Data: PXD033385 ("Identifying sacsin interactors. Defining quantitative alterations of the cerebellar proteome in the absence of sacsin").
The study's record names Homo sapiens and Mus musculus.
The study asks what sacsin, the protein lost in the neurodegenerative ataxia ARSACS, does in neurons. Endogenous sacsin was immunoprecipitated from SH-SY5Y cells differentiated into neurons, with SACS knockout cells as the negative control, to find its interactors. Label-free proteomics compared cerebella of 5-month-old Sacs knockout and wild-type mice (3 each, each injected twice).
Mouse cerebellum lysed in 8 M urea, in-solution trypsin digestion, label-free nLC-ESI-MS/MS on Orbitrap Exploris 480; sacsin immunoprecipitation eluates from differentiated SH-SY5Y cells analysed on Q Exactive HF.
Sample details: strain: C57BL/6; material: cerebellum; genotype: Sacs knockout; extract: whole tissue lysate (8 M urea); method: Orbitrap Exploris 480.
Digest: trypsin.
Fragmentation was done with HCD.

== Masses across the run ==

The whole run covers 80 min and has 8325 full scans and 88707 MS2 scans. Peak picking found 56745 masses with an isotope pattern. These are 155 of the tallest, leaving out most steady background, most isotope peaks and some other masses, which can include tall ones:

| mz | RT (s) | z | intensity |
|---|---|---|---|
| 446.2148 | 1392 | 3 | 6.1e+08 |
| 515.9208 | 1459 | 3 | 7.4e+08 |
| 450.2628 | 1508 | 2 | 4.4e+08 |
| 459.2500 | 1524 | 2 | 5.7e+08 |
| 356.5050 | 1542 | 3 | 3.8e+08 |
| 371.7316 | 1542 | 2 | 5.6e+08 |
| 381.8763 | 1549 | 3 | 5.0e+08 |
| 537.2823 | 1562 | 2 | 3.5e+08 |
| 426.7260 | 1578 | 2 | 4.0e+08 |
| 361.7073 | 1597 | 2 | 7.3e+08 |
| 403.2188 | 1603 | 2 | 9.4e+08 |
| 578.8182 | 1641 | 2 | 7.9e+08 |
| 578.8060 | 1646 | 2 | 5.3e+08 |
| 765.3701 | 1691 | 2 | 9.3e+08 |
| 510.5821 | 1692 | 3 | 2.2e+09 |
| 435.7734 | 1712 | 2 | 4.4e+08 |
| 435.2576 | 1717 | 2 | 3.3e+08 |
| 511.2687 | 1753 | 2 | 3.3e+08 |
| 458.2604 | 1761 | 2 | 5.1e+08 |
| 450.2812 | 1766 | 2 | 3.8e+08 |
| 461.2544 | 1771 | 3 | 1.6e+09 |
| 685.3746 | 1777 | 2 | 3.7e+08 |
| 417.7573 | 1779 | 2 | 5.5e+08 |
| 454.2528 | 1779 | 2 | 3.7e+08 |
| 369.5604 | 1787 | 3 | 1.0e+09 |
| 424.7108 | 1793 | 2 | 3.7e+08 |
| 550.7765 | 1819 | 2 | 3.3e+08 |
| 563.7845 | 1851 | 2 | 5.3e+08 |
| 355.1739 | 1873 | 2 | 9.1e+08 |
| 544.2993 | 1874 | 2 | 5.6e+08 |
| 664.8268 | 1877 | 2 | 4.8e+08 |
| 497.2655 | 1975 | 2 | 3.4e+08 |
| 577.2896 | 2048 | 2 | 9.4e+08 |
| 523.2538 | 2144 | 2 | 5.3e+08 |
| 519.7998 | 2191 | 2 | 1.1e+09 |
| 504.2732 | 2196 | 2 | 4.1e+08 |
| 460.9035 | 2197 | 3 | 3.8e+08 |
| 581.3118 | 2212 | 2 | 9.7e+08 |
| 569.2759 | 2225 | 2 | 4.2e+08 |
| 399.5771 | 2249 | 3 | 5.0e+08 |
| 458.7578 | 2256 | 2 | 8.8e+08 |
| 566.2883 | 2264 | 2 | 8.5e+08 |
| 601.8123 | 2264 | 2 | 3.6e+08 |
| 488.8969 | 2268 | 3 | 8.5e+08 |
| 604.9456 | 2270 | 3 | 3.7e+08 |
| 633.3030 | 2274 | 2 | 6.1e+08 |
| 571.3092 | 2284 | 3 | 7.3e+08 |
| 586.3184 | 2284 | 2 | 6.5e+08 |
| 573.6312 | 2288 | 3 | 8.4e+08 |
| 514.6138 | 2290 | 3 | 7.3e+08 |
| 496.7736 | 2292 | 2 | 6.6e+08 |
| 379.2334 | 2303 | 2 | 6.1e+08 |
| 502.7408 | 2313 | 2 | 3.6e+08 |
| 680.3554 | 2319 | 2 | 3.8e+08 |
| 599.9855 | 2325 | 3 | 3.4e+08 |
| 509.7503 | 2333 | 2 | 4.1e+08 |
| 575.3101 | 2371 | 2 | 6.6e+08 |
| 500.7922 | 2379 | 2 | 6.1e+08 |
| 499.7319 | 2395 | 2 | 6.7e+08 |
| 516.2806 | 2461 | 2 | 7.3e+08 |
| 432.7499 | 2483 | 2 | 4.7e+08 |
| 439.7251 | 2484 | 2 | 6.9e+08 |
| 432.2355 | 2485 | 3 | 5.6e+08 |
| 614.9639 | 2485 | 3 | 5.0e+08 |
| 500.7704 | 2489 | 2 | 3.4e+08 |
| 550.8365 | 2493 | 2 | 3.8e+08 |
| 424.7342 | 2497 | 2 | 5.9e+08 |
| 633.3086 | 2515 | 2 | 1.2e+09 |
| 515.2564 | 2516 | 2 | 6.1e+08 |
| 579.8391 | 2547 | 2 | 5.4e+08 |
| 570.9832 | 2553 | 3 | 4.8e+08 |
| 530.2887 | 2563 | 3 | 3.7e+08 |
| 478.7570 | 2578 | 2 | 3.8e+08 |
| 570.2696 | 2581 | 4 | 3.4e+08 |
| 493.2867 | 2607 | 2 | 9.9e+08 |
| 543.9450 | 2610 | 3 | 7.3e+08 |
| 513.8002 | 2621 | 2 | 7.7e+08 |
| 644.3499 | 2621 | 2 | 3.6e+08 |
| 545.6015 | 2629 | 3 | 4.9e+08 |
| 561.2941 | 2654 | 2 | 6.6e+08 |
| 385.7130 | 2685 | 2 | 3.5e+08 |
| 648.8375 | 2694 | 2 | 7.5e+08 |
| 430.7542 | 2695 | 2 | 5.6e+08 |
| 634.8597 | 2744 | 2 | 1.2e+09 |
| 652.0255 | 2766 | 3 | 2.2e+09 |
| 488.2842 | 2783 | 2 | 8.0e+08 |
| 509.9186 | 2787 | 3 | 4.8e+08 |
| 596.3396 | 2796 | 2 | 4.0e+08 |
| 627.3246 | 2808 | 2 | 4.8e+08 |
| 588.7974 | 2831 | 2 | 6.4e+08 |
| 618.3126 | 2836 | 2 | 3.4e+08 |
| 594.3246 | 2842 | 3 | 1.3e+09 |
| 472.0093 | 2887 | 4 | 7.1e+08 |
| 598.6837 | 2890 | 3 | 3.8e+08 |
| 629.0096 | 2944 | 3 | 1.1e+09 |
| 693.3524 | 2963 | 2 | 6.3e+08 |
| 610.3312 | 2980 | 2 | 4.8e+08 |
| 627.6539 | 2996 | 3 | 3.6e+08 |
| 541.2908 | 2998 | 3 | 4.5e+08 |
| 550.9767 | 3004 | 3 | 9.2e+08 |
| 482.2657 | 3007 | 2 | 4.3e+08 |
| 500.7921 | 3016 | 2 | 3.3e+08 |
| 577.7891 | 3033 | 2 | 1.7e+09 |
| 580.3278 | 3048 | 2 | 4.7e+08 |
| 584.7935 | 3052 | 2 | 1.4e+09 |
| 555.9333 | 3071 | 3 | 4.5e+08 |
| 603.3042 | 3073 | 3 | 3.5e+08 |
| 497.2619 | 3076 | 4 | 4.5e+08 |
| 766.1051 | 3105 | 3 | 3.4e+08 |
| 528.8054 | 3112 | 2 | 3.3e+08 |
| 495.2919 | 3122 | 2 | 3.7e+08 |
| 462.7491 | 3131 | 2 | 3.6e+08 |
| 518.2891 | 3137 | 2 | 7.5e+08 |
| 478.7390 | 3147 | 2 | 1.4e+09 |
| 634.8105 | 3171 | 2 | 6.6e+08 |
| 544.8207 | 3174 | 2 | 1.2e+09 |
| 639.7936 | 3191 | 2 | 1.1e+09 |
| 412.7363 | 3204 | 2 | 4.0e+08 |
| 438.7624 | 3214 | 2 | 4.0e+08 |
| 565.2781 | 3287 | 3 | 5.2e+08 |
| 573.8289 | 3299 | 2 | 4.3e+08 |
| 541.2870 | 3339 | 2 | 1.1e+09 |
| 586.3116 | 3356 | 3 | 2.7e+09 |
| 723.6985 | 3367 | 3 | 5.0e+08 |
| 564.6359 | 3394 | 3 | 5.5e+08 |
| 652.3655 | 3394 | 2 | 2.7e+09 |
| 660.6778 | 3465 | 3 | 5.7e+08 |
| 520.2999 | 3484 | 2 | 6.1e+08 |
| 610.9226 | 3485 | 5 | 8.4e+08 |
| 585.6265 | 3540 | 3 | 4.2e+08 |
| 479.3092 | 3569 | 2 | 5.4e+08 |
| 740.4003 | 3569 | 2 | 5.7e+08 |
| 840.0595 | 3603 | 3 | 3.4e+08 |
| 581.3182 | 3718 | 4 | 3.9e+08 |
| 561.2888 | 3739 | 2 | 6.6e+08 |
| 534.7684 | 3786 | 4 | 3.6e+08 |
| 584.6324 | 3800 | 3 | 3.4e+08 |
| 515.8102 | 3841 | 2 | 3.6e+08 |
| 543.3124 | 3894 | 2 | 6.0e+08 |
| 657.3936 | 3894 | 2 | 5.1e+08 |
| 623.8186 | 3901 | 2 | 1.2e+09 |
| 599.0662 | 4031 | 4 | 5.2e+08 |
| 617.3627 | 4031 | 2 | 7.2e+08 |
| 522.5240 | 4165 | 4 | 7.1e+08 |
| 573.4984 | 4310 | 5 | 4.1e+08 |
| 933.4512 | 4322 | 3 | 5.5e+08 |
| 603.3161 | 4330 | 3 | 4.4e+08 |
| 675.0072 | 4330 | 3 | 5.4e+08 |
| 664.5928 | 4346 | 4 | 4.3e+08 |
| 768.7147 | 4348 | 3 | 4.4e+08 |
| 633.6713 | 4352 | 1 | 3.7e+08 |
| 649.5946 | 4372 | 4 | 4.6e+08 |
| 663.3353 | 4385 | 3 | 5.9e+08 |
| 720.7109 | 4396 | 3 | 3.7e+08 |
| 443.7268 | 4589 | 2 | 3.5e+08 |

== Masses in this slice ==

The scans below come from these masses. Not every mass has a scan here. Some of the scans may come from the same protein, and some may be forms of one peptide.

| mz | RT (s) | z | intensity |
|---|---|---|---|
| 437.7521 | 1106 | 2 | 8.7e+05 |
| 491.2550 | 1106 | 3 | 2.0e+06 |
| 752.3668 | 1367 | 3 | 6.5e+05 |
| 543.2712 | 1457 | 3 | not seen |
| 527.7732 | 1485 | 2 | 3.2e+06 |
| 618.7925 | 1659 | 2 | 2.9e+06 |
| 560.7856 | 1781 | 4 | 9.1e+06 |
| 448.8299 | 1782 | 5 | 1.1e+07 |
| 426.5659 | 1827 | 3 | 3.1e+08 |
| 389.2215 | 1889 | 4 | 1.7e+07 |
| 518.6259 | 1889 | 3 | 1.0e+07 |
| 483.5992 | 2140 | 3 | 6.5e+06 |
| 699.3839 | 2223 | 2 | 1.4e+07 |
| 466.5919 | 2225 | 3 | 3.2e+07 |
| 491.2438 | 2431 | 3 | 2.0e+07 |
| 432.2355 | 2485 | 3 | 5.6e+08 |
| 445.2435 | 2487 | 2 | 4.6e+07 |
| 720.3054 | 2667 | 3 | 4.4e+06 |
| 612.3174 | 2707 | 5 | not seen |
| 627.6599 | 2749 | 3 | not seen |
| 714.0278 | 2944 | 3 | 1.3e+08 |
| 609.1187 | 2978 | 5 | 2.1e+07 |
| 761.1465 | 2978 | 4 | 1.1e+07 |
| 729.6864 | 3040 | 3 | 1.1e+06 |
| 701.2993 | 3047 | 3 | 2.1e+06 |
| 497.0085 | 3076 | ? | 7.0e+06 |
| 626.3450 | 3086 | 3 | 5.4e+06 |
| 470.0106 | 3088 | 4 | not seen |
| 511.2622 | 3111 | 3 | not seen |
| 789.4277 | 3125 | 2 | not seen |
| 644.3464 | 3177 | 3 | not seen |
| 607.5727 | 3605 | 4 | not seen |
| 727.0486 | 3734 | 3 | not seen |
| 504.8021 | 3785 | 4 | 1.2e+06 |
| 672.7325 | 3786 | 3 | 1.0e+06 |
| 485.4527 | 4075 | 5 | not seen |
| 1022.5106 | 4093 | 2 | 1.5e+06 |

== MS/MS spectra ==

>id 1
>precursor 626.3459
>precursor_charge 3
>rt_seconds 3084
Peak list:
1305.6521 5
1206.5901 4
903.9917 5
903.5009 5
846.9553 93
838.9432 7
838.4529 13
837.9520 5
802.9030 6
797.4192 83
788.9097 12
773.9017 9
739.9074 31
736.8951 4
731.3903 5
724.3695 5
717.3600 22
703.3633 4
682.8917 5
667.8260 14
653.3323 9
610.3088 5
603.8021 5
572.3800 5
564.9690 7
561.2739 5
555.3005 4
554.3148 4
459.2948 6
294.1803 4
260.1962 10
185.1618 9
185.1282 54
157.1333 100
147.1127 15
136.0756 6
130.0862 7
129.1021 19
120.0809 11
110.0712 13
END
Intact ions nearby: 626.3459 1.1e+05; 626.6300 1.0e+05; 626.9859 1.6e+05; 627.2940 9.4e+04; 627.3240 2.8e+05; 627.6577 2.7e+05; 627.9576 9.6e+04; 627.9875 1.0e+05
Interpretation: ALVDNEQLRHELAQLK [99%]
Protein: Huntingtin-interacting protein 1-related protein (Hip1r, Q9JKY5)
Identified fragments: 157.1333 [a2], 846.9553 [y14 2+], 797.4192 [y13 2+], 185.1282 [b2], 739.9074 [y12 2+], 129.1021 [y1-H2O], 147.1127 [y1], 838.4529 [y14-NH3 2+], 110.0712 [H immonium], 788.9097 [y13-NH3 2+], 260.1962 [y2], 653.3323 [b11 2+], 564.9690 [y14 3+], 130.0862 [y1-NH3], 459.2948 [y4], 903.5009 [y15 2+], 682.8917 [y11 2+], 572.3800 [y5], 731.3903 [y12-NH3 2+], 1305.6521 [b11], 837.9520 [y14-H2O 2+]

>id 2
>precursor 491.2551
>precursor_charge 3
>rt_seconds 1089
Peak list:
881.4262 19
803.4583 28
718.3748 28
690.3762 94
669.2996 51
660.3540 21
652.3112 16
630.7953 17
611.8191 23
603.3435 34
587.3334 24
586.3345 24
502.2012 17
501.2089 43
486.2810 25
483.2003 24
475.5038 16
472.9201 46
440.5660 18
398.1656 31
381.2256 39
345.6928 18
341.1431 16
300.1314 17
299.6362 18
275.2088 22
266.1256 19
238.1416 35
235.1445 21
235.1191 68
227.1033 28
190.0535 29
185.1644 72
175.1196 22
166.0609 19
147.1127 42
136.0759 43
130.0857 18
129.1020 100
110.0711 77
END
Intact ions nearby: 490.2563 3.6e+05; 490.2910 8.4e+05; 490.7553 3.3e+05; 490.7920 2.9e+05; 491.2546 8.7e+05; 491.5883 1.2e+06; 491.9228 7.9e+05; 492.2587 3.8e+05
Interpretation: not identified

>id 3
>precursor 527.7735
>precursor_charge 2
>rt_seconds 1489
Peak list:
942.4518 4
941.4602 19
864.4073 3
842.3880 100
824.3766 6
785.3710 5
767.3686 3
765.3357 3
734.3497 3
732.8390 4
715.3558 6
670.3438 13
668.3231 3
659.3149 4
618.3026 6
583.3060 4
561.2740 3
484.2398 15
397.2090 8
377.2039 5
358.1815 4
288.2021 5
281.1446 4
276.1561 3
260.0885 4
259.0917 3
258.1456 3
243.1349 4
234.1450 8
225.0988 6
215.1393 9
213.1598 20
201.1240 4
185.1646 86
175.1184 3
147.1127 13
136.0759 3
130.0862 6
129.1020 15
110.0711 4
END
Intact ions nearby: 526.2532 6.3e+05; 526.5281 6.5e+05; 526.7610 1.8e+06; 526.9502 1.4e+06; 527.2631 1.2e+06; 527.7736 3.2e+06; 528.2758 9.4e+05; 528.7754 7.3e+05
Interpretation: LVGDSVSYSK [99%]
Protein: Sodium-dependent phosphate transporter 2 (Slc20a2, Q80UP8)
Identified fragments: 842.3880 [y8], 185.1646 [a2], 213.1598 [b2], 941.4602 [y9], 484.2398 [y4], 129.1020 [y1-H2O], 147.1127 [y1], 670.3438 [y6], 397.2090 [y3], 234.1450 [y2], 824.3766 [y8-H2O], 130.0862 [y1-NH3], 785.3710 [y7], 583.3060 [y5], 260.0885 [int. GDS], 136.0759 [Y immonium]

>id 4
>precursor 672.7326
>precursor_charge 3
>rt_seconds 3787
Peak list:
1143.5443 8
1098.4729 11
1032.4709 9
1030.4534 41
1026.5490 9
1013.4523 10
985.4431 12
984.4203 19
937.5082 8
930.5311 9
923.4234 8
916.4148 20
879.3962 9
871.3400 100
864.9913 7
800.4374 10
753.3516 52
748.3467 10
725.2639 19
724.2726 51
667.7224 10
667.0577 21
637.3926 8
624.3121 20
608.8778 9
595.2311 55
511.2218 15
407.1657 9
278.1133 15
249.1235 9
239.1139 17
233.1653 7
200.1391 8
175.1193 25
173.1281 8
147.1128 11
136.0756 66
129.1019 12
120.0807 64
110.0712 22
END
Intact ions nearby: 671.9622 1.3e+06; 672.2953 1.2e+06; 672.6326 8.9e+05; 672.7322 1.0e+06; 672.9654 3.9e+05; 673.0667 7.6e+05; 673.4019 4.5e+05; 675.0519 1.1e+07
Interpretation: RLIQIPRLPEGPPNFLR [90%]
Protein: Huntingtin-interacting protein 1-related protein (Hip1r, Q9JKY5)
Identified fragments: 120.0807 [F immonium], 175.1193 [y1], 667.0577 [parent-NH3 3+], 800.4374 [y7], 1026.5490 [y9], 930.5311 [y16 2+], 608.8778 [b10 2+], 637.3926 [b11 2+], 864.9913 [b15 2+]

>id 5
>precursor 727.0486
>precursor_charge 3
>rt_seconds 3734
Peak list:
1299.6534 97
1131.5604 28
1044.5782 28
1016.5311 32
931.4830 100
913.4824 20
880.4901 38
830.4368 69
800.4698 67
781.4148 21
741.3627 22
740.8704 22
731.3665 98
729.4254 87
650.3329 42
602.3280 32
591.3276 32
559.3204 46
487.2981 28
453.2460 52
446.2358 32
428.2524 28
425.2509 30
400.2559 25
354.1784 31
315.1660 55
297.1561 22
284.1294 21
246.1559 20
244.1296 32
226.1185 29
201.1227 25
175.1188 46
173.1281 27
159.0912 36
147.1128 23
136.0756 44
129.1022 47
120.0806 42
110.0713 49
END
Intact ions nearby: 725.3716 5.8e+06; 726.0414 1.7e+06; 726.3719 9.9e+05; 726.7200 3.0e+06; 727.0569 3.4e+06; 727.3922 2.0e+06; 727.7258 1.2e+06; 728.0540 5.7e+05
Interpretation: SGVALPGAAGVPADSEAGLLEAAR [99%]
Protein: Inactive phospholipase C-like protein 1 (Plcl1, Q3USB7)
Identified fragments: 1299.6534 [y13], 729.4254 [y7], 800.4698 [y8], 315.1660 [b4], 453.2460 [int. PGAAGV], 175.1188 [y1], 559.3204 [y5], 650.3329 [y13 2+], 880.4901 [b11], 244.1296 [b3], 446.2358 [y4], 1016.5311 [y10], 354.1784 [int. PGAAG], 226.1185 [b3-H2O], 1131.5604 [y11], 428.2524 [b5], 400.2559 [a5], 297.1561 [b4-H2O], 781.4148 [b10], 246.1559 [y2]
Further peaks fit a co-eluting peptide: WNTDNTLGTEITVEDQLAR/3 at m/z 726.02, with 487.2981 [y4], 602.3280 [y5], 731.3665 [y6], 830.4368 [y7], 931.4830 [y8]

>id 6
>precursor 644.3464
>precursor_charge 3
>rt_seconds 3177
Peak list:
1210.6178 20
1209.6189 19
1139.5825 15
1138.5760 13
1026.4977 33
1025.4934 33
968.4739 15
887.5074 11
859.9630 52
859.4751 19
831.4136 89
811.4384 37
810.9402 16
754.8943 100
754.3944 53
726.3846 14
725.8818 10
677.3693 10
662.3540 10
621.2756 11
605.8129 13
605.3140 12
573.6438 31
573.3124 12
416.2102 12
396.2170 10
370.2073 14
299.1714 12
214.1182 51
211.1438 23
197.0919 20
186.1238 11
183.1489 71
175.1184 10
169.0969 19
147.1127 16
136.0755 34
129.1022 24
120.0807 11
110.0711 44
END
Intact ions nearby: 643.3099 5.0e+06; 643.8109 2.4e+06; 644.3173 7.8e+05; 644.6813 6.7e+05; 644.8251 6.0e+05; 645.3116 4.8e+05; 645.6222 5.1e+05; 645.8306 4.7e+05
Interpretation: VNPLGGAIALGHPLGC[Carbamidomethyl]TGAR [99%]
Protein: 3-ketoacyl-CoA thiolase A, peroxisomal (Acaa1a, Q921H8) (or a close relative)
Identified fragments: 831.4136 [y8], 183.1489 [int. PL-CO], 754.3944 [y16 2+], 214.1182 [b2], 110.0711 [H immonium], 1026.4977 [y10 M+1], 1025.4934 [y10], 211.1438 [int. PL], 197.0919 [b2-NH3], 1210.6178 [y12 M+1], 1209.6189 [y12], 810.9402 [y17 2+], 968.4739 [y9], 1139.5825 [y11 M+1], 726.3846 [y15 2+ M+1], 605.8129 [y12 2+ M+1], 1138.5760 [y11], 299.1714 [int. LGGA], 416.2102 [y8 2+], 605.3140 [y12 2+], 573.3124 [y18 3+], 186.1238 [a2], 621.2756 [y6], 175.1184 [y1], 725.8818 [y15 2+]

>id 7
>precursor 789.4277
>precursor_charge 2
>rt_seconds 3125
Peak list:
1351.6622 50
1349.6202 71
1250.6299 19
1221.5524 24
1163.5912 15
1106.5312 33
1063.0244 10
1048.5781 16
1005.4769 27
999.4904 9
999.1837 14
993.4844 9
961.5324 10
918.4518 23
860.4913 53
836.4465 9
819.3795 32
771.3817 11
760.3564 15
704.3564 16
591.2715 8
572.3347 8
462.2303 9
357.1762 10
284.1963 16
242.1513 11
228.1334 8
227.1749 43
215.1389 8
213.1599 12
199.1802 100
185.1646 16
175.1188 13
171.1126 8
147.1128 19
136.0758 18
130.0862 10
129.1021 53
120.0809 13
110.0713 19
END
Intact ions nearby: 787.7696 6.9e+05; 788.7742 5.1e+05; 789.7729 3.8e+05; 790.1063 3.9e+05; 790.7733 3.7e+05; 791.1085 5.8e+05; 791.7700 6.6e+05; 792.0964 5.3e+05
Interpretation: LITSDSTPSVSLVMK [99%]
Protein: Inactive phospholipase C-like protein 1 (Plcl1, Q3USB7)
Identified fragments: 199.1802 [a2], 129.1021 [y1-H2O], 860.4913 [y8], 1351.6622 [y13], 227.1749 [b2], 1250.6299 [y12], 147.1128 [y1], 1048.5781 [y10], 1163.5912 [y11], 130.0862 [y1-NH3], 961.5324 [y9]

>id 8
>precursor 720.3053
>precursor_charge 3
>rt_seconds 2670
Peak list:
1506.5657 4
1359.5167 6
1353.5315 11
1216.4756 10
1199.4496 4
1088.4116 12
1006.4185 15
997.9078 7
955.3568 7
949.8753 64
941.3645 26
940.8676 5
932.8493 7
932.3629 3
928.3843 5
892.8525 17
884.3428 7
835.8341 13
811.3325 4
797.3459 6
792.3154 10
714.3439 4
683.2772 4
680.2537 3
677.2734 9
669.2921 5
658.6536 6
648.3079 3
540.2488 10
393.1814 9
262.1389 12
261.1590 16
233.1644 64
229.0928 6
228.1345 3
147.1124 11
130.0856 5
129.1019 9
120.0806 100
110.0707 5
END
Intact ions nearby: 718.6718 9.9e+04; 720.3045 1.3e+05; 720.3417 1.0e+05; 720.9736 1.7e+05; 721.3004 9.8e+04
Interpretation: FLNNSTEHQC[Carbamidomethyl]MQEFMDK [99%]
Protein: Histamine N-methyltransferase (Hnmt, Q91VF2)
Identified fragments: 120.0806 [F immonium], 949.8753 [y15 2+], 233.1644 [a2], 941.3645 [y15-NH3 2+], 892.8525 [y14 2+], 261.1590 [b2], 1006.4185 [y16 2+], 835.8341 [y13 2+], 1088.4116 [y8], 262.1389 [y2], 147.1124 [y1], 1353.5315 [y10], 1216.4756 [y9], 540.2488 [y4], 792.3154 [y12 2+], 677.2734 [y10 2+], 393.1814 [y3], 129.1019 [y1-H2O], 884.3428 [y14-NH3 2+], 997.9078 [b16-H2O 2+], 229.0928 [int. NN], 797.3459 [y6], 669.2921 [y5], 110.0707 [H immonium], 928.3843 [y7], 940.8676 [b15-NH3 2+], 130.0856 [y1-NH3], 1199.4496 [y9-NH3], 228.1345 [int. LN]

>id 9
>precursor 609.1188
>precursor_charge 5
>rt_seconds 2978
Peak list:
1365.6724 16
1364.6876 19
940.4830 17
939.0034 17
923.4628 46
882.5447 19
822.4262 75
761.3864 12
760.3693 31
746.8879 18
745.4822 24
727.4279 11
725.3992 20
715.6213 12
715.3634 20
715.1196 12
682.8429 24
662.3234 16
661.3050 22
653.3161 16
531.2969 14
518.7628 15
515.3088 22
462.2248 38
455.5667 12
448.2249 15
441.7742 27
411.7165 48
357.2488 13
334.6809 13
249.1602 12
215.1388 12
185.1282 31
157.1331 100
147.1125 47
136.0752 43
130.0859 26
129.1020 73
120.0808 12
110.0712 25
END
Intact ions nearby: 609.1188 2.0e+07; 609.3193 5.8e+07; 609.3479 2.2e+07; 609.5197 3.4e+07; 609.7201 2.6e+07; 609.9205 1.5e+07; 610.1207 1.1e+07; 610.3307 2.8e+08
Interpretation: ALSDHHVYLEGTLLKPNMVTPGHACPIK [99%]
Protein: Fructose-bisphosphate aldolase C (Aldoc, P05063)
Identified fragments: 157.1331 [a2], 822.4262 [y8], 129.1020 [y1-H2O], 411.7165 [y8 2+], 147.1125 [y1], 923.4628 [y9], 136.0752 [Y immonium], 462.2248 [b8 2+], 185.1282 [b2], 760.3693 [b7], 130.0859 [y1-NH3], 110.0712 [H immonium], 682.8429 [y13 2+], 661.3050 [b6], 1364.6876 [y13], 746.8879 [y14 2+], 939.0034 [y18 2+], 653.3161 [b12-H2O 2+], 662.3234 [b12 2+], 518.7628 [b9 2+], 531.2969 [y5], 334.6809 [y6 2+], 357.2488 [y3], 215.1388 [int. TL], 455.5667 [y13 3+]

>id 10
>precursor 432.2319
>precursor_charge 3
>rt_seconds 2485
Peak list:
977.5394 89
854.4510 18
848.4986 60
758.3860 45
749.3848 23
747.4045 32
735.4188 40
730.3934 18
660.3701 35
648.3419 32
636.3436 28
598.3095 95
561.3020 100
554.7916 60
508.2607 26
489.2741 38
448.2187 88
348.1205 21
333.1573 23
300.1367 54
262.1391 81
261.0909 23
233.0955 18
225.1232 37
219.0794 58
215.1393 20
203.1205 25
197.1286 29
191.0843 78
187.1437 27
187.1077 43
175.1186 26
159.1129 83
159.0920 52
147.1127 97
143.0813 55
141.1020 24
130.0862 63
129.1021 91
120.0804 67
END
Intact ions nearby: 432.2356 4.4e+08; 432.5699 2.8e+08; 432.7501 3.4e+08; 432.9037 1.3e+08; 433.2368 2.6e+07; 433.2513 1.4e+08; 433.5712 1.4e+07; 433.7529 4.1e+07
Interpretation: VSMELVREGFK [99%]
Protein: Alpha-1B-glycoprotein (A1bg, Q19LI2)
Identified fragments: 147.1127 [y1], 598.3095 [y10 2+], 129.1021 [y1-H2O], 977.5394 [y8], 159.1129 [a2], 191.0843 [int. SM-CO], 120.0804 [F immonium], 130.0862 [y1-NH3], 848.4986 [y7], 554.7916 [y9 2+], 219.0794 [int. SM], 300.1367 [b3-H2O], 187.1077 [b2], 735.4188 [y6], 489.2741 [y8 2+], 636.3436 [y5], 261.0909 [int. ME], 348.1205 [int. SME], 233.0955 [int. ME-CO]

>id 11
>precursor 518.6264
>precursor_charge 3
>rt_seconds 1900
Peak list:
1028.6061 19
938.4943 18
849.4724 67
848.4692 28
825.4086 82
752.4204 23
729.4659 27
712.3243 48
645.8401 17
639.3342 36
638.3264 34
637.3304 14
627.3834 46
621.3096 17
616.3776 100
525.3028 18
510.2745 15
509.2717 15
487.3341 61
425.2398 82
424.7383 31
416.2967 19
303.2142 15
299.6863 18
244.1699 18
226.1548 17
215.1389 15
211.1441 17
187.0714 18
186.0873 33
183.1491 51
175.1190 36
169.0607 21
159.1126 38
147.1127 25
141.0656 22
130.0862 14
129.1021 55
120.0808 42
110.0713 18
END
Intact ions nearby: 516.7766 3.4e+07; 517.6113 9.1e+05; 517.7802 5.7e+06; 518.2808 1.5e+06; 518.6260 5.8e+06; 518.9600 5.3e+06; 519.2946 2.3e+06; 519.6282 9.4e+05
Interpretation: GGGEPKGELLEAIKR [99%]
Protein: Superoxide dismutase [Mn], mitochondrial (Sod2, P09671)
Identified fragments: 616.3776 [y5], 825.4086 [b9], 487.3341 [y4], 712.3243 [b8], 627.3834 [y11 2+], 175.1190 [y1], 729.4659 [y6], 416.2967 [y3], 1028.6061 [y9], 299.6863 [y5-H2O 2+], 525.3028 [int. PKGEL], 244.1699 [y4 2+], 938.4943 [b10], 303.2142 [y2]

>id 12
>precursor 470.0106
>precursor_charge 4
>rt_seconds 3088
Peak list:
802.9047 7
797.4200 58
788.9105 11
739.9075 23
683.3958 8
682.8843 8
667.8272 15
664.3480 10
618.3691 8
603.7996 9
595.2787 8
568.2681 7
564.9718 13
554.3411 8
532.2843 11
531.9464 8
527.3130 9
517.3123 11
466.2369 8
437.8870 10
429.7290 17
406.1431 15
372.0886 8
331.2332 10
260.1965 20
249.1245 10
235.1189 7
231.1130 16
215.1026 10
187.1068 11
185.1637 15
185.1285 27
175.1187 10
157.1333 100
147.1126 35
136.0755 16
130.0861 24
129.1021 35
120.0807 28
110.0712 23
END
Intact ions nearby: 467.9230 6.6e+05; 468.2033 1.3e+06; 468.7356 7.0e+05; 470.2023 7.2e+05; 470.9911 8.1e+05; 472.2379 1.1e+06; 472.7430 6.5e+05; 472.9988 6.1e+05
Same neutral mass as scan 1, in a different charge state and at about the same time. Recurring here: scan 1's b2, y1, y2, y11 2+, y12 2+, y13 2+ and y14 3+.
Interpretation: ALVDNEQLRHELAQLK [99%]
Protein: Huntingtin-interacting protein 1-related protein (Hip1r, Q9JKY5)
Identified fragments: 157.1333 [a2], 797.4200 [y13 2+], 147.1126 [y1], 129.1021 [y1-H2O], 185.1285 [b2], 130.0861 [y1-NH3], 739.9075 [y12 2+], 110.0712 [H immonium], 260.1965 [y2], 564.9718 [y14 3+], 187.1068 [int. VD-CO], 788.9105 [y13-NH3 2+], 532.2843 [y13 3+ M+1], 215.1026 [int. VD], 682.8843 [y11 2+], 531.9464 [y13 3+], 618.3691 [y10 2+]

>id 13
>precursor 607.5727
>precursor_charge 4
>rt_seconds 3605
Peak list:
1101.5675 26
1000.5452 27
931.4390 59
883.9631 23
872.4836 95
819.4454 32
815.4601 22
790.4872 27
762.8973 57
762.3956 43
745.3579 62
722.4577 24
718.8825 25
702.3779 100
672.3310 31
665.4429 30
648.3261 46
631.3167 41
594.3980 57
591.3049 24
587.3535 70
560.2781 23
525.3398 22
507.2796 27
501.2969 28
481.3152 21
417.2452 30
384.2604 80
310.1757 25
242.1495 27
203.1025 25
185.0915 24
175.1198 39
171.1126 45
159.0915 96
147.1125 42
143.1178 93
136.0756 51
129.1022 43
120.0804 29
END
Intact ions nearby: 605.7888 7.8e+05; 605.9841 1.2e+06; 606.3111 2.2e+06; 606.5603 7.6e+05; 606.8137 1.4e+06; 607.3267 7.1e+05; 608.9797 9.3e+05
Interpretation: KGVVPLAGTDGETTTQGLDGLLER [99%]
Protein: Fructose-bisphosphate aldolase C (Aldoc, P05063)
Identified fragments: 702.3779 [y6], 872.4836 [y8], 384.2604 [b4], 587.3535 [y5], 594.3980 [b6], 175.1198 [y1], 417.2452 [y3], 665.4429 [b7], 1000.5452 [y9], 242.1495 [int. LAG], 722.4577 [b8], 815.4601 [y7], 481.3152 [b5]

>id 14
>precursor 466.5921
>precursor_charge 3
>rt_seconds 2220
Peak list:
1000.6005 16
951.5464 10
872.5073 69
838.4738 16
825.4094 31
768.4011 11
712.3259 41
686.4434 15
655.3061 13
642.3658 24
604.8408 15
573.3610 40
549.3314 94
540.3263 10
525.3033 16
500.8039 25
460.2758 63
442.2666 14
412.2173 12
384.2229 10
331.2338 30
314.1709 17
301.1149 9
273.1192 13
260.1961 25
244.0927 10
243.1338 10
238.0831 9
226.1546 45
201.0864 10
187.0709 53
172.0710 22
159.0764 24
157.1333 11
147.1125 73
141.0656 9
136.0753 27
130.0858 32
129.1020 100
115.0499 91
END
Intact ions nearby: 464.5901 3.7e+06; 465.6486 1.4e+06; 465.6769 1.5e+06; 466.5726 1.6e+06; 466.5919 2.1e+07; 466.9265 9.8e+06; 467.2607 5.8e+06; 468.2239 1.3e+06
Relative to scan 11, this peptide measures about 156.10 Da lighter. The peaks in common include that scan's b8 and b9. Shifted by that mass: scan 11's y2 to 147.1125 (y1 here), y3 to 260.1961 (y2 here), y4 to 331.2338 (y3 here), y5 to 460.2758 (y4 here), y6 to 573.3610 (y5 here).
Interpretation: GGGEPKGELLEAIK [99%]
Protein: Superoxide dismutase [Mn], mitochondrial (Sod2, P09671)
Identified fragments: 129.1020 [y1-H2O], 549.3314 [y10 2+], 115.0499 [b2], 147.1125 [y1], 872.5073 [y8], 460.2758 [y4], 187.0709 [int. GE], 226.1546 [int. PK], 712.3259 [b8], 573.3610 [y5], 130.0858 [y1-NH3], 825.4094 [b9], 331.2338 [y3], 260.1961 [y2], 500.8039 [y9 2+], 159.0764 [int. GE-CO], 642.3658 [y12 2+], 172.0710 [b3], 314.1709 [int. LEA], 525.3033 [int. PKGEL], 1000.6005 [y9], 604.8408 [y11-H2O 2+], 686.4434 [y6], 442.2666 [y4-H2O], 273.1192 [a4], 412.2173 [int. GEPK], 243.1338 [int. EL], 244.0927 [int. GGE], 201.0864 [int. EA], 540.3263 [y10-H2O 2+], 301.1149 [b4]

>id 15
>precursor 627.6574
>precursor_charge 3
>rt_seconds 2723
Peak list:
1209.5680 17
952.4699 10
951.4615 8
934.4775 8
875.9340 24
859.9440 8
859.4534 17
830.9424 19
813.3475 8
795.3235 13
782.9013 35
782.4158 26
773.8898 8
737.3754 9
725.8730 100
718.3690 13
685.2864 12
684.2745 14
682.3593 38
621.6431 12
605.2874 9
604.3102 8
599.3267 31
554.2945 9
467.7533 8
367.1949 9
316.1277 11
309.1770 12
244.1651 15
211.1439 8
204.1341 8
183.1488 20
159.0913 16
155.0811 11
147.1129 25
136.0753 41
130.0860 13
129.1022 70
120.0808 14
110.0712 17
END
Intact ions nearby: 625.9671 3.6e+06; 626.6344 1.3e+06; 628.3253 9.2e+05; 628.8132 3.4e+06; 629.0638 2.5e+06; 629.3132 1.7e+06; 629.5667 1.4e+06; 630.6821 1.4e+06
Interpretation: YGPLSGVNVVYDQRTGR [90%]
Protein: Transformer-2 protein homolog alpha (Tra2a, Q6PFR5)
Identified fragments: 725.8730 [y13 2+], 136.0753 [Y immonium], 682.3593 [y12 2+], 782.4158 [y14 2+], 183.1488 [int. PL-CO], 830.9424 [y15 2+], 859.4534 [y16 2+], 309.1770 [y5 2+], 155.0811 [int. GP], 554.2945 [y15 3+], 604.3102 [y10 2+], 211.1439 [int. PL]

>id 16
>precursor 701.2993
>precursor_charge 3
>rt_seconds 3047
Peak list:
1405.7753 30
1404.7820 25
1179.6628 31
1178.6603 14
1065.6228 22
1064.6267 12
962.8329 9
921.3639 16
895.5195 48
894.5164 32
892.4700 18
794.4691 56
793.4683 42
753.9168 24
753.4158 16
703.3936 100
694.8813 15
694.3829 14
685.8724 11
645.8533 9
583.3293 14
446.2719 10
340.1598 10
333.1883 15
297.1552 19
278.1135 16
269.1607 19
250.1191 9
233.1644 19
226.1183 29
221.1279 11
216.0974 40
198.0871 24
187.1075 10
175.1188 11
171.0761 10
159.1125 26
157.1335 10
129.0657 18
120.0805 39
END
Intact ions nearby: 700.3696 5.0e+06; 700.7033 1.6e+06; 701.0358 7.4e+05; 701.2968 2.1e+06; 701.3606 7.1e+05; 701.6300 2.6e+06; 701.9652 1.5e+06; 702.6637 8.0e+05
Interpretation: FLNNSTEHQCMQEFMDK [60%]
Protein: Histamine N-methyltransferase (Hnmt, Q91VF2), if the peptide is right
Identified fragments: 120.0805 [F immonium], 233.1644 [a2], 921.3639 [y15 2+]

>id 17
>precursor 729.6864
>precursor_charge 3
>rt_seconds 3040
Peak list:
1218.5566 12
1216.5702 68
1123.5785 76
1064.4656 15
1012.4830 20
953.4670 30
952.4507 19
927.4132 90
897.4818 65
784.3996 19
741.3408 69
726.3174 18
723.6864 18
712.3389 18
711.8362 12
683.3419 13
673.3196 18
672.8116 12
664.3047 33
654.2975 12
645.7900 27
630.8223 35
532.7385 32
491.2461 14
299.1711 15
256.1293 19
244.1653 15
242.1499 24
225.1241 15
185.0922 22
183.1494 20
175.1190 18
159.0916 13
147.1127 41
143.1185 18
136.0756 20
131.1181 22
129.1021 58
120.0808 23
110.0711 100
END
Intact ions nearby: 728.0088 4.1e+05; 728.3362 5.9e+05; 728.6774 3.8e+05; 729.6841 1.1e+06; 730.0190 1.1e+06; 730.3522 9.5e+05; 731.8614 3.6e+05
Interpretation: [Acetyl]-AAAVGRDTLPEHWSYGVC[Carbamidomethyl]R [99%]
Protein: Pleckstrin homology domain-containing family A member 7 (Plekha7, Q3UIL6)
Identified fragments: 110.0711 [H immonium], 927.4132 [y7], 1123.5785 [b11], 741.3408 [y6], 897.4818 [b9], 630.8223 [b12 2+], 532.7385 [y8 2+], 645.7900 [y10 2+], 242.1499 [int. AAV], 185.0922 [b2], 136.0756 [Y immonium], 256.1293 [b3], 784.3996 [b8], 723.6864 [parent-H2O 3+], 175.1190 [y1], 1064.4656 [y8], 299.1711 [int. AAVG], 491.2461 [y4], 683.3419 [b7], 159.0916 [W immonium], 654.2975 [y5]

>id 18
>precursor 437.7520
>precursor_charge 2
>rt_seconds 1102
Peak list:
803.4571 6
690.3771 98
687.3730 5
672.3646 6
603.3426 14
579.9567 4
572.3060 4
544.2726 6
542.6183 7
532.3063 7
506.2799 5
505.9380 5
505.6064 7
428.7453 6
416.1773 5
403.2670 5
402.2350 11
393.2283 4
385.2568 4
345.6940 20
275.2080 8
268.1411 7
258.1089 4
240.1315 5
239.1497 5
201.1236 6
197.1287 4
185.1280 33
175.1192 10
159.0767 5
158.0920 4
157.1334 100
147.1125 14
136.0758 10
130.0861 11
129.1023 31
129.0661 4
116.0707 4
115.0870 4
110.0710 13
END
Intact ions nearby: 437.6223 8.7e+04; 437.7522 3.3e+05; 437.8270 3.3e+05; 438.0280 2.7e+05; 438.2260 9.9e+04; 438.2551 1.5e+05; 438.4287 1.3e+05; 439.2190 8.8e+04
Interpretation: ALSAEQKK [99%]
Protein: Fructose-bisphosphate aldolase C (Aldoc, P05063)
Identified fragments: 157.1334 [a2], 690.3771 [y6], 185.1280 [b2], 129.1023 [y1-H2O], 345.6940 [y6 2+], 603.3426 [y5], 147.1125 [y1], 130.0861 [y1-NH3], 402.2350 [y7 2+], 275.2080 [y2], 532.3063 [y4], 428.7453 [parent-H2O 2+], 201.1236 [int. LS], 803.4571 [y7], 672.3646 [y6-H2O], 416.1773 [int. SAEQ], 403.2670 [y3], 159.0767 [int. SA], 393.2283 [y7-H2O 2+], 258.1089 [int. EQ], 385.2568 [y3-H2O]

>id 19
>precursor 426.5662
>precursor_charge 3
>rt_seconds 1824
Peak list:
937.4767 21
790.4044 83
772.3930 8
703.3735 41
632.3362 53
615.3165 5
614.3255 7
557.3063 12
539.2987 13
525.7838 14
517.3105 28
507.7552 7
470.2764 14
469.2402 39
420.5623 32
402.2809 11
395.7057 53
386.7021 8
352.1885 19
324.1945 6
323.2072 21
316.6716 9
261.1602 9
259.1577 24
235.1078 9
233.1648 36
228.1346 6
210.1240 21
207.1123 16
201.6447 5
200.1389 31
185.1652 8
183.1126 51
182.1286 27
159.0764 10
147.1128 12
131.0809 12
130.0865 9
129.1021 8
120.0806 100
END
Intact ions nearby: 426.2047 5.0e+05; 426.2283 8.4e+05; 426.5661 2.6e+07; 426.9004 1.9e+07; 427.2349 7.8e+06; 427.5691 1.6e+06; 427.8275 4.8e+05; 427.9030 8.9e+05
Interpretation: QVLFSADDRVK [99%]
Protein: Fructose-bisphosphate aldolase C (Aldoc, P05063)
Identified fragments: 120.0806 [F immonium], 790.4044 [y7], 395.7057 [y7 2+], 632.3362 [y5], 703.3735 [y6], 469.2402 [y8 2+], 233.1648 [int. LF-CO], 420.5623 [parent-H2O 3+], 200.1389 [a2], 517.3105 [y4], 259.1577 [y4 2+], 323.2072 [b3-H2O], 937.4767 [y8], 210.1240 [b2-H2O], 352.1885 [y6 2+], 207.1123 [int. FS-CO], 470.2764 [b4-H2O], 525.7838 [y9 2+], 131.0809 [int. SA-CO], 557.3063 [b5-H2O], 147.1128 [y1], 402.2809 [y3], 159.0764 [int. SA], 235.1078 [int. FS], 261.1602 [int. LF], 130.0865 [y1-NH3], 316.6716 [y5 2+], 129.1021 [y1-H2O], 386.7021 [y7-H2O 2+], 772.3930 [y7-H2O], 507.7552 [b9-H2O 2+], 614.3255 [y5-H2O], 324.1945 [b3-NH3], 228.1346 [b2], 201.6447 [y3 2+]

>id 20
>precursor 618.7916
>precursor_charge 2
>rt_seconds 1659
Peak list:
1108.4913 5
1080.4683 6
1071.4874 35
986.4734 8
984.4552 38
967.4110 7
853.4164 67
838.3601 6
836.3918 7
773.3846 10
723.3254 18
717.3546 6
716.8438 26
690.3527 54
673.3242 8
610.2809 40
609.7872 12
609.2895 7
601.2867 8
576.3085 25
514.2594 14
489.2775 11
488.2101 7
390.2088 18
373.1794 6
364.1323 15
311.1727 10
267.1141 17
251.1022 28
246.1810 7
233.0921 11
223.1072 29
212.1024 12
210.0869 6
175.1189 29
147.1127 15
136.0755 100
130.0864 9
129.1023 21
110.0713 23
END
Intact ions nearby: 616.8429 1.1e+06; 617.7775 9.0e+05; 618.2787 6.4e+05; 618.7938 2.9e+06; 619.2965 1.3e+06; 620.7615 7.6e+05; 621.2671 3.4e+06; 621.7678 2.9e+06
Interpretation: RIEDMMSQAR [99%]
Protein: Huntingtin-interacting protein 1-related protein (Hip1r, Q9JKY5)
Identified fragments: 610.2809 [parent-NH3 2+], 175.1189 [y1], 723.3254 [y6], 514.2594 [b4], 609.7872 [parent-H2O 2+], 967.4110 [y8], 1080.4683 [y9], 838.3601 [y7]

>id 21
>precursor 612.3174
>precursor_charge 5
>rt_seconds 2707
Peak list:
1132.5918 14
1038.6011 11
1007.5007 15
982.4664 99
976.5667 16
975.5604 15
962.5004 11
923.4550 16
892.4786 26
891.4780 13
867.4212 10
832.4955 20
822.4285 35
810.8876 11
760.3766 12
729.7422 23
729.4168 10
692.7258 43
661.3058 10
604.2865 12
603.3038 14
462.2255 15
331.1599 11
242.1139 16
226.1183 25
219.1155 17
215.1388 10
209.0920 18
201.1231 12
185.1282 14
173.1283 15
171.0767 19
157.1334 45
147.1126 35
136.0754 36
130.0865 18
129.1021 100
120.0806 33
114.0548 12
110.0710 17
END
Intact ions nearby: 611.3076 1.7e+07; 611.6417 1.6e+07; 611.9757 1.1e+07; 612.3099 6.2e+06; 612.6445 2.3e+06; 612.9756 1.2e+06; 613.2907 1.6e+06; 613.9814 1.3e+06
Relative to scan 9, the neutral mass is about 15.99 Da heavier. The peaks in common include that scan's b2, b6, b7, b8 2+, y1 and y8.
Interpretation: ALSDHHVYLEGTLLKPNM[Oxidation]VTPGHACPIK [55%]
Protein: Fructose-bisphosphate aldolase C (Aldoc, P05063), if the peptide is right
Identified fragments: 129.1021 [y1-H2O], 157.1334 [a2], 136.0754 [Y immonium], 147.1126 [y1], 822.4285 [y8], 130.0865 [y1-NH3], 110.0710 [H immonium], 923.4550 [b8], 462.2255 [b8 2+], 185.1282 [b2], 760.3766 [b7], 331.1599 [b6 2+], 661.3058 [b6]

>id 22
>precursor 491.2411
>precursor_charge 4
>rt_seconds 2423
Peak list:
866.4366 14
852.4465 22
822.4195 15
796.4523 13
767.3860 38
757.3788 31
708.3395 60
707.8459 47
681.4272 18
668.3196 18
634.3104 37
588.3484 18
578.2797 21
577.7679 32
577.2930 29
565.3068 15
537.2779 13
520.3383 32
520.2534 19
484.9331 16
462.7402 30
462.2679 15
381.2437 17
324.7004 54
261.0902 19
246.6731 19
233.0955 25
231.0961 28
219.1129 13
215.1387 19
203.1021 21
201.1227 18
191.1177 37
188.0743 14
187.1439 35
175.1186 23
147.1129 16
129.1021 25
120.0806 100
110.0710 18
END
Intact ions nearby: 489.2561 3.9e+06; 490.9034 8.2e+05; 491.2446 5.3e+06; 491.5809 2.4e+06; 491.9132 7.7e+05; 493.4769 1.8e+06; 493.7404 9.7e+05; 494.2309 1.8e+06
Interpretation: AFTEVFLDDSHSPANRR [99%]
Protein: Autophagy-related protein 2 homolog B (Atg2b, Q80XK6)
Identified fragments: 120.0806 [F immonium], 707.8459 [y12 2+], 191.1177 [a2], 634.3104 [y11 2+], 577.7679 [y10 2+], 757.3788 [y13 2+], 462.7402 [y8 2+], 175.1186 [y1], 520.2534 [y9 2+], 110.0710 [H immonium], 219.1129 [b2]

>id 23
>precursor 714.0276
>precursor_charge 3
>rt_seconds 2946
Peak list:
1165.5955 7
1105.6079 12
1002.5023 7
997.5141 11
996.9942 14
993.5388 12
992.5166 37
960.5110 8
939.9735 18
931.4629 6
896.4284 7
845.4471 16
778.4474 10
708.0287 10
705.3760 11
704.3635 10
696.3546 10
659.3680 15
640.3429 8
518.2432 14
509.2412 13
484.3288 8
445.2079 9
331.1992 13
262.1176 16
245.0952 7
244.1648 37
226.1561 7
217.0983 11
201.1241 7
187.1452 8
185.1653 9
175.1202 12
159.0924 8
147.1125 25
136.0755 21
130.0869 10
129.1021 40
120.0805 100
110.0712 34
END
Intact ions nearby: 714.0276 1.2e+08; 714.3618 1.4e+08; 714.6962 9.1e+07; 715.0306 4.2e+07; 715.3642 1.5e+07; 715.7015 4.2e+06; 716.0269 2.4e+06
Interpretation: FNGGGHINHTIFWTNLSPK [99%]
Protein: Superoxide dismutase [Mn], mitochondrial (Sod2, P09671)
Identified fragments: 120.0805 [F immonium], 129.1021 [y1-H2O], 992.5166 [y8], 244.1648 [y2], 110.0712 [H immonium], 147.1125 [y1], 939.9735 [y17 2+], 845.4471 [y7], 262.1176 [b2], 659.3680 [y6], 518.2432 [b10 2+], 996.9942 [y18 2+], 331.1992 [y3], 509.2412 [b10-H2O 2+], 1105.6079 [y9], 708.0287 [parent-H2O 3+], 130.0869 [y1-NH3], 159.0924 [W immonium], 245.0952 [b2-NH3], 226.1561 [y2-H2O], 201.1241 [int. LS], 896.4284 [b16-H2O 2+], 931.4629 [y17-NH3 2+]

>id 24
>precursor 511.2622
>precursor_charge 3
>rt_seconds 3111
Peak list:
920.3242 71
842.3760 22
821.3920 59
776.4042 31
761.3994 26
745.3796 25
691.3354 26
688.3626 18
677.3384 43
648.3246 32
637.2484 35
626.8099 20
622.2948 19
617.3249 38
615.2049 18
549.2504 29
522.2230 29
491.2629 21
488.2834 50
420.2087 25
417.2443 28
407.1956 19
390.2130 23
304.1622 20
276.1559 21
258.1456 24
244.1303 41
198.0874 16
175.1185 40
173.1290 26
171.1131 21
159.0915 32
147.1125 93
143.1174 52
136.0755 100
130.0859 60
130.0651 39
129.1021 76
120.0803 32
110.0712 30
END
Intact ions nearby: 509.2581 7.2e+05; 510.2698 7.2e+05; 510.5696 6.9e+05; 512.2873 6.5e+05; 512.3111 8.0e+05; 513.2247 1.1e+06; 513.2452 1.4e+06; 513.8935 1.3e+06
Interpretation: AVGWGATQLVESADK [90%]
Protein: Huntingtin-interacting protein 1-related protein (Hip1r, Q9JKY5)
Identified fragments: 147.1125 [y1], 129.1021 [y1-H2O], 130.0859 [y1-NH3], 143.1174 [a2], 244.1303 [y2-H2O], 648.3246 [y6], 159.0915 [W immonium], 549.2504 [y5], 761.3994 [y7], 420.2087 [y4], 171.1131 [b2]

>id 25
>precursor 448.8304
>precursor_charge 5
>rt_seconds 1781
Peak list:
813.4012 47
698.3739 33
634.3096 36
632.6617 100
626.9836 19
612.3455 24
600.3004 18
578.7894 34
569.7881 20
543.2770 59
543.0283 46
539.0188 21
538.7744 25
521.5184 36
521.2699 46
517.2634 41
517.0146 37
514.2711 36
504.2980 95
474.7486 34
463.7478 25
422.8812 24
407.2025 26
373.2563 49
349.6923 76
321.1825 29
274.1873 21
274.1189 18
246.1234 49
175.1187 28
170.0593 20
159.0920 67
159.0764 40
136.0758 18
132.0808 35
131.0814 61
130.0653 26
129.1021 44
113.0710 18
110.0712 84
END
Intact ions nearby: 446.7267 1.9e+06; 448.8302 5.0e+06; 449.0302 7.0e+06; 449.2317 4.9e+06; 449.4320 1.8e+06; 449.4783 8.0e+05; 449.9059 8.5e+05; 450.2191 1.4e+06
Interpretation: ASWTRPEKQETLDGHMVVR [99%]
Protein: Neural cell adhesion molecule 1 (Ncam1, A0A0A6YY91)
Identified fragments: 632.6617 [y16 3+], 504.2980 [y4], 110.0712 [H immonium], 349.6923 [y6 2+], 159.0920 [W immonium], 131.0814 [a2], 373.2563 [y3], 246.1234 [int. SW-CO], 813.4012 [y7], 159.0764 [b2], 514.2711 [y9 2+], 634.3096 [y11-NH3 2+], 578.7894 [y10 2+], 698.3739 [y6], 321.1825 [y5 2+], 175.1187 [y1], 407.2025 [y7 2+], 463.7478 [y8 2+], 274.1873 [y2], 569.7881 [y10-H2O 2+], 274.1189 [int. SW]

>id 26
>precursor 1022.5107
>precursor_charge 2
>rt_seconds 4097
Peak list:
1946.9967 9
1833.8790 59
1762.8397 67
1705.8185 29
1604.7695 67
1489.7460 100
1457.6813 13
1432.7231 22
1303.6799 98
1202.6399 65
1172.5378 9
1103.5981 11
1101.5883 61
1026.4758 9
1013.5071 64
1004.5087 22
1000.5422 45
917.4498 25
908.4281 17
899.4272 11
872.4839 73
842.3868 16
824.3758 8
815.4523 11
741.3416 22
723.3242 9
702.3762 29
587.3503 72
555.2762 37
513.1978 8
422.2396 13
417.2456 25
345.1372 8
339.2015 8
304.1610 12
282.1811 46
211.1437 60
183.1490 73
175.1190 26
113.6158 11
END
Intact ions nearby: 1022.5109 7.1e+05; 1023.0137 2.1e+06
Against scan 13, the neutral mass is about 383.25 Da lighter. Shared peaks include that scan's y1, y3, y5, y6, y7, y8 and y9. Moved by the same mass: scan 13's b6 to 211.1437 (b2 here), b7 to 282.1811 (b3 here), b8 to 339.2015 (b4 here).
Interpretation: PLAGTDGETTTQGLDGLLER [99%]
Protein: Fructose-bisphosphate aldolase C (Aldoc, P05063)
Identified fragments: 1489.7460 [y14], 1303.6799 [y12], 872.4839 [y8], 183.1490 [a2], 587.3503 [y5], 1762.8397 [y17], 1604.7695 [y15], 1202.6399 [y11], 1013.5071 [parent-H2O 2+], 1101.5883 [y10], 211.1437 [b2], 1833.8790 [y18], 282.1811 [b3], 1000.5422 [y9], 555.2762 [b6], 702.3762 [y6], 1705.8185 [y16], 175.1190 [y1], 417.2456 [y3], 917.4498 [y18 2+], 1432.7231 [y13], 741.3416 [b8], 842.3868 [b9], 1457.6813 [b15], 422.2396 [b5-H2O], 304.1610 [y2], 815.4523 [y7], 723.3242 [b8-H2O], 1026.4758 [b11-H2O], 1172.5378 [b12], 339.2015 [b4], 824.3758 [b9-H2O], 345.1372 [int. AGTD]

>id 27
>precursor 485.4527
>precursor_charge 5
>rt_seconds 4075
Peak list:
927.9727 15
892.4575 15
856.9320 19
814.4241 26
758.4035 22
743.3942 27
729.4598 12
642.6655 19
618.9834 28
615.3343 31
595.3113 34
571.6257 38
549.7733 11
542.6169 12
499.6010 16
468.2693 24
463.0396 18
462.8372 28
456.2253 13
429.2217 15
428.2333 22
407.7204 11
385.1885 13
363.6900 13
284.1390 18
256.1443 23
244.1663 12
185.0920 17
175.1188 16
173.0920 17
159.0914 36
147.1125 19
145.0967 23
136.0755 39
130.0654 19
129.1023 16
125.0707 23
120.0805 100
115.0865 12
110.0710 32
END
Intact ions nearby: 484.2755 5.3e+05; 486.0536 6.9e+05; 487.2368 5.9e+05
Interpretation: IPWTAAASELREHFAQFGHVR [99%]
Protein: SRA stem-loop-interacting RNA-binding protein, mitochondrial (Slirp, Q9D8T7)
Identified fragments: 120.0805 [F immonium], 571.6257 [y14 3+], 159.0914 [W immonium], 595.3113 [y15 3+], 110.0710 [H immonium], 615.3343 [y5], 462.8372 [y20 5+], 618.9834 [y16 3+], 743.3942 [y6], 814.4241 [y7], 468.2693 [y4], 256.1443 [int. PW-CO], 145.0967 [int. TA-CO], 642.6655 [y17 3+], 856.9320 [y14 2+], 284.1390 [int. PW], 463.0396 [y20 5+ M+1], 173.0920 [int. TA], 499.6010 [y12 3+], 175.1188 [y1], 927.9727 [y16 2+], 892.4575 [y15 2+], 456.2253 [int. PWTA], 363.6900 [y6-NH3 2+], 385.1885 [int. PWT], 542.6169 [y13 3+], 549.7733 [y9 2+], 407.7204 [y7 2+]

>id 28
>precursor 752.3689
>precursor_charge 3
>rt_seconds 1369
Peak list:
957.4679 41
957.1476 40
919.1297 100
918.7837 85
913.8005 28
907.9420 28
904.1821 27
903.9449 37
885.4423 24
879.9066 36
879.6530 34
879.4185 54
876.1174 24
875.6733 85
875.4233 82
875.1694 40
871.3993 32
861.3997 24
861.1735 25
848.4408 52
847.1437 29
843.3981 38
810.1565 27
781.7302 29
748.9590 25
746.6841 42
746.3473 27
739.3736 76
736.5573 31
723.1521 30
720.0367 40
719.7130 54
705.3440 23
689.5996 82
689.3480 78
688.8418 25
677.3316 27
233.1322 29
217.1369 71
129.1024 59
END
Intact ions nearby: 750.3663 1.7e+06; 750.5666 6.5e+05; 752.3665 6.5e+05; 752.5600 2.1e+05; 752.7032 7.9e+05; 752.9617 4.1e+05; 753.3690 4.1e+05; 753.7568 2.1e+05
Interpretation: unidentified

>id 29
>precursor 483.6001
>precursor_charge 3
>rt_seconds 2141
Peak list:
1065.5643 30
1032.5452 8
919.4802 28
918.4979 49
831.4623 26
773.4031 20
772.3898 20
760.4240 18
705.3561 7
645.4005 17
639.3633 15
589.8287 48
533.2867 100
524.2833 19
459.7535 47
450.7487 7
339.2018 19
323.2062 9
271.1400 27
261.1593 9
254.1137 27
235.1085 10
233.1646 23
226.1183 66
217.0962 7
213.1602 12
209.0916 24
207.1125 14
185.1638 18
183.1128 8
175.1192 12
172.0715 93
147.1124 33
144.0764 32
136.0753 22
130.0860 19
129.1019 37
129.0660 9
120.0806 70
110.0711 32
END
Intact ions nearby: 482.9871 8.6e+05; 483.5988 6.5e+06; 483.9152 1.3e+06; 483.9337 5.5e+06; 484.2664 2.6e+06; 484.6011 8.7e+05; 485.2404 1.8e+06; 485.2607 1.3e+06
Interpretation: [Carbamyl]-QVLFSADDRVKK [85%]
Protein: Fructose-bisphosphate aldolase C (Aldoc, P05063)
Identified fragments: 533.2867 [y9 2+], 172.0715 [b1], 120.0806 [F immonium], 918.4979 [y8], 589.8287 [y10 2+], 459.7535 [y8 2+], 129.1019 [y1-H2O], 147.1124 [y1], 144.0764 [a1], 1065.5643 [y9], 254.1137 [b2-NH3], 271.1400 [b2], 831.4623 [y7], 233.1646 [int. LF-CO], 524.2833 [y9-H2O 2+], 130.0860 [y1-NH3], 760.4240 [y6], 185.1638 [int. VL-CO], 645.4005 [y5], 639.3633 [y11 2+], 207.1125 [int. FS-CO], 213.1602 [int. VL], 235.1085 [int. FS], 261.1593 [int. LF], 323.2062 [y5 2+], 217.0962 [int. FS-H2O], 450.7487 [y8-H2O 2+]

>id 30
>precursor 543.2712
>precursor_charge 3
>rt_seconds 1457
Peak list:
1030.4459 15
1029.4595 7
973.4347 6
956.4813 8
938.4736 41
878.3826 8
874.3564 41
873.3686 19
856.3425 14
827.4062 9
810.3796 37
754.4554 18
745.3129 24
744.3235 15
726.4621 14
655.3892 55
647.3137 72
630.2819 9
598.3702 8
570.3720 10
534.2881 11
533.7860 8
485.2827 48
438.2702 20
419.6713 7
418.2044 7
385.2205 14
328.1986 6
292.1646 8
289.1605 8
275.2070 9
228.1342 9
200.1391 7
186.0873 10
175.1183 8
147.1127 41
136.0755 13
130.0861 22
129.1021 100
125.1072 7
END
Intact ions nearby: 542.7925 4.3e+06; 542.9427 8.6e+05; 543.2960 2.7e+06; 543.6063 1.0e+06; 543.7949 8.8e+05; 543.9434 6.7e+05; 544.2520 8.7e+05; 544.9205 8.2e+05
Interpretation: none found

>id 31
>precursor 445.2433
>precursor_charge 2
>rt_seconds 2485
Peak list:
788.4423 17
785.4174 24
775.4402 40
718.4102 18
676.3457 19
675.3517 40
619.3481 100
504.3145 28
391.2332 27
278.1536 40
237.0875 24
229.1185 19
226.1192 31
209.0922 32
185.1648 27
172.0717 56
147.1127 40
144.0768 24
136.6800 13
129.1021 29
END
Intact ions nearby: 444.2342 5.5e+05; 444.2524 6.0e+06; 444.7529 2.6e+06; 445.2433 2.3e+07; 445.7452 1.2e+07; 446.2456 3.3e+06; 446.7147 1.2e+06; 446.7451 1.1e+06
Interpretation: NGVDLLMK [99%]
Protein: Actin-related protein 2/3 complex subunit 5-like protein (ARPC5L, Q9BPX5, Homo sapiens) (or a close relative)
Identified fragments: 619.3481 [y5], 172.0717 [b2], 278.1536 [y2], 147.1127 [y1], 775.4402 [y7], 129.1021 [y1-H2O], 504.3145 [y4], 391.2332 [y3], 144.0768 [a2], 229.1185 [int. DL], 718.4102 [y6]

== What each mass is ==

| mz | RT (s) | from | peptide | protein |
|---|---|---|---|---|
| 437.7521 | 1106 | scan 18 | ALSAEQKK | Aldoc |
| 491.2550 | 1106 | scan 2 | unlabelled | - |
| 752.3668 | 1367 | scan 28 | unlabelled | - |
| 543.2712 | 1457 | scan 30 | unlabelled | - |
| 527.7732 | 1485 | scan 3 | LVGDSVSYSK | Slc20a2 |
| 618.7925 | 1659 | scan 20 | RIEDMMSQAR | Hip1r |
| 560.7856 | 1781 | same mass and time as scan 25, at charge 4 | ASWTRPEKQETLDGHMVVR | Ncam1 |
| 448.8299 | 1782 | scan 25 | ASWTRPEKQETLDGHMVVR | Ncam1 |
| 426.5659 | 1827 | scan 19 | QVLFSADDRVK | Aldoc |
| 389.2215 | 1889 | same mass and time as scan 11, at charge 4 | GGGEPKGELLEAIKR | Sod2 |
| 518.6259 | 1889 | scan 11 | GGGEPKGELLEAIKR | Sod2 |
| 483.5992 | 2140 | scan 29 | [Carbamyl]-QVLFSADDRVKK | Aldoc |
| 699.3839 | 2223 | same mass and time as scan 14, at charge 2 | GGGEPKGELLEAIK | Sod2 |
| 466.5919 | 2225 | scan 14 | GGGEPKGELLEAIK | Sod2 |
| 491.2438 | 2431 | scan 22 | AFTEVFLDDSHSPANRR | Atg2b |
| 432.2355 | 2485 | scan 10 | VSMELVREGFK | A1bg |
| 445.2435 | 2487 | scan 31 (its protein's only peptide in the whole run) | NGVDLLMK | ARPC5L (or a close relative) (rests on one peptide) |
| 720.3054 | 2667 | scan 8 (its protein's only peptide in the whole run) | FLNNSTEHQC[Carbamidomethyl]MQEFMDK | Hnmt (rests on one peptide) |
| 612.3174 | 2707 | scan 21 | ALSDHHVYLEGTLLKPNM[Oxidation]VTPGHACPIK (uncertain) | Aldoc, if the peptide is right |
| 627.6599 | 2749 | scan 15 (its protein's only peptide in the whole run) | YGPLSGVNVVYDQRTGR | Tra2a (rests on one peptide) |
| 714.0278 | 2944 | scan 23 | FNGGGHINHTIFWTNLSPK | Sod2 |
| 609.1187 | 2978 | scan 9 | ALSDHHVYLEGTLLKPNMVTPGHACPIK | Aldoc |
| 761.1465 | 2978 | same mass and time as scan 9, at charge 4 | ALSDHHVYLEGTLLKPNMVTPGHACPIK | Aldoc |
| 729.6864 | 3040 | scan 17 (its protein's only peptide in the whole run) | [Acetyl]-AAAVGRDTLPEHWSYGVC[Carbamidomethyl]R | Plekha7 (rests on one peptide) |
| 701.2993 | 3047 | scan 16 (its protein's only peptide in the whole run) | FLNNSTEHQCMQEFMDK (uncertain) | Hnmt, if the peptide is right (rests on one peptide) |
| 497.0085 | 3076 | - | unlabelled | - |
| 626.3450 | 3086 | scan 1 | ALVDNEQLRHELAQLK | Hip1r |
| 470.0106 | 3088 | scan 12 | ALVDNEQLRHELAQLK | Hip1r |
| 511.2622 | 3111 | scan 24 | AVGWGATQLVESADK | Hip1r |
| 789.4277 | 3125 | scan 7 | LITSDSTPSVSLVMK | Plcl1 |
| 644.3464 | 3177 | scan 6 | VNPLGGAIALGHPLGC[Carbamidomethyl]TGAR | Acaa1a (or a close relative) |
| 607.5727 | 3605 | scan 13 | KGVVPLAGTDGETTTQGLDGLLER | Aldoc |
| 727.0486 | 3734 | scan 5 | SGVALPGAAGVPADSEAGLLEAAR | Plcl1 |
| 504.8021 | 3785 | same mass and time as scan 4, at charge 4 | RLIQIPRLPEGPPNFLR | Hip1r |
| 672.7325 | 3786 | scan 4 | RLIQIPRLPEGPPNFLR | Hip1r |
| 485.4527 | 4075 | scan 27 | IPWTAAASELREHFAQFGHVR | Slirp |
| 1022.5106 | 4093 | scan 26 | PLAGTDGETTTQGLDGLLER | Aldoc |

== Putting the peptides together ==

- Scans 1, 4, 12, 20 and 24: 4 peptides of Huntingtin-interacting protein 1-related protein (Hip1r, Q9JKY5). These scans cover residues 275-291, 405-420, 800-809 and 878-892 of its 1068 residues.
- Scans 5 and 7: 2 peptides of Inactive phospholipase C-like protein 1 (Plcl1, Q3USB7). These scans cover residues 48-71 and 935-949 of its 1096 residues.
- Scans 9, 13, 18, 19, 26 and 29: 6 peptides of Fructose-bisphosphate aldolase C (Aldoc, P05063). These scans cover residues 7-14, 61-72, 111-134 and 216-243 of its 363 residues. Scan 21 may belong here too.
- Scans 11, 14 and 23: 3 peptides of Superoxide dismutase [Mn], mitochondrial (Sod2, P09671). These scans cover residues 90-123 of its 222 residues.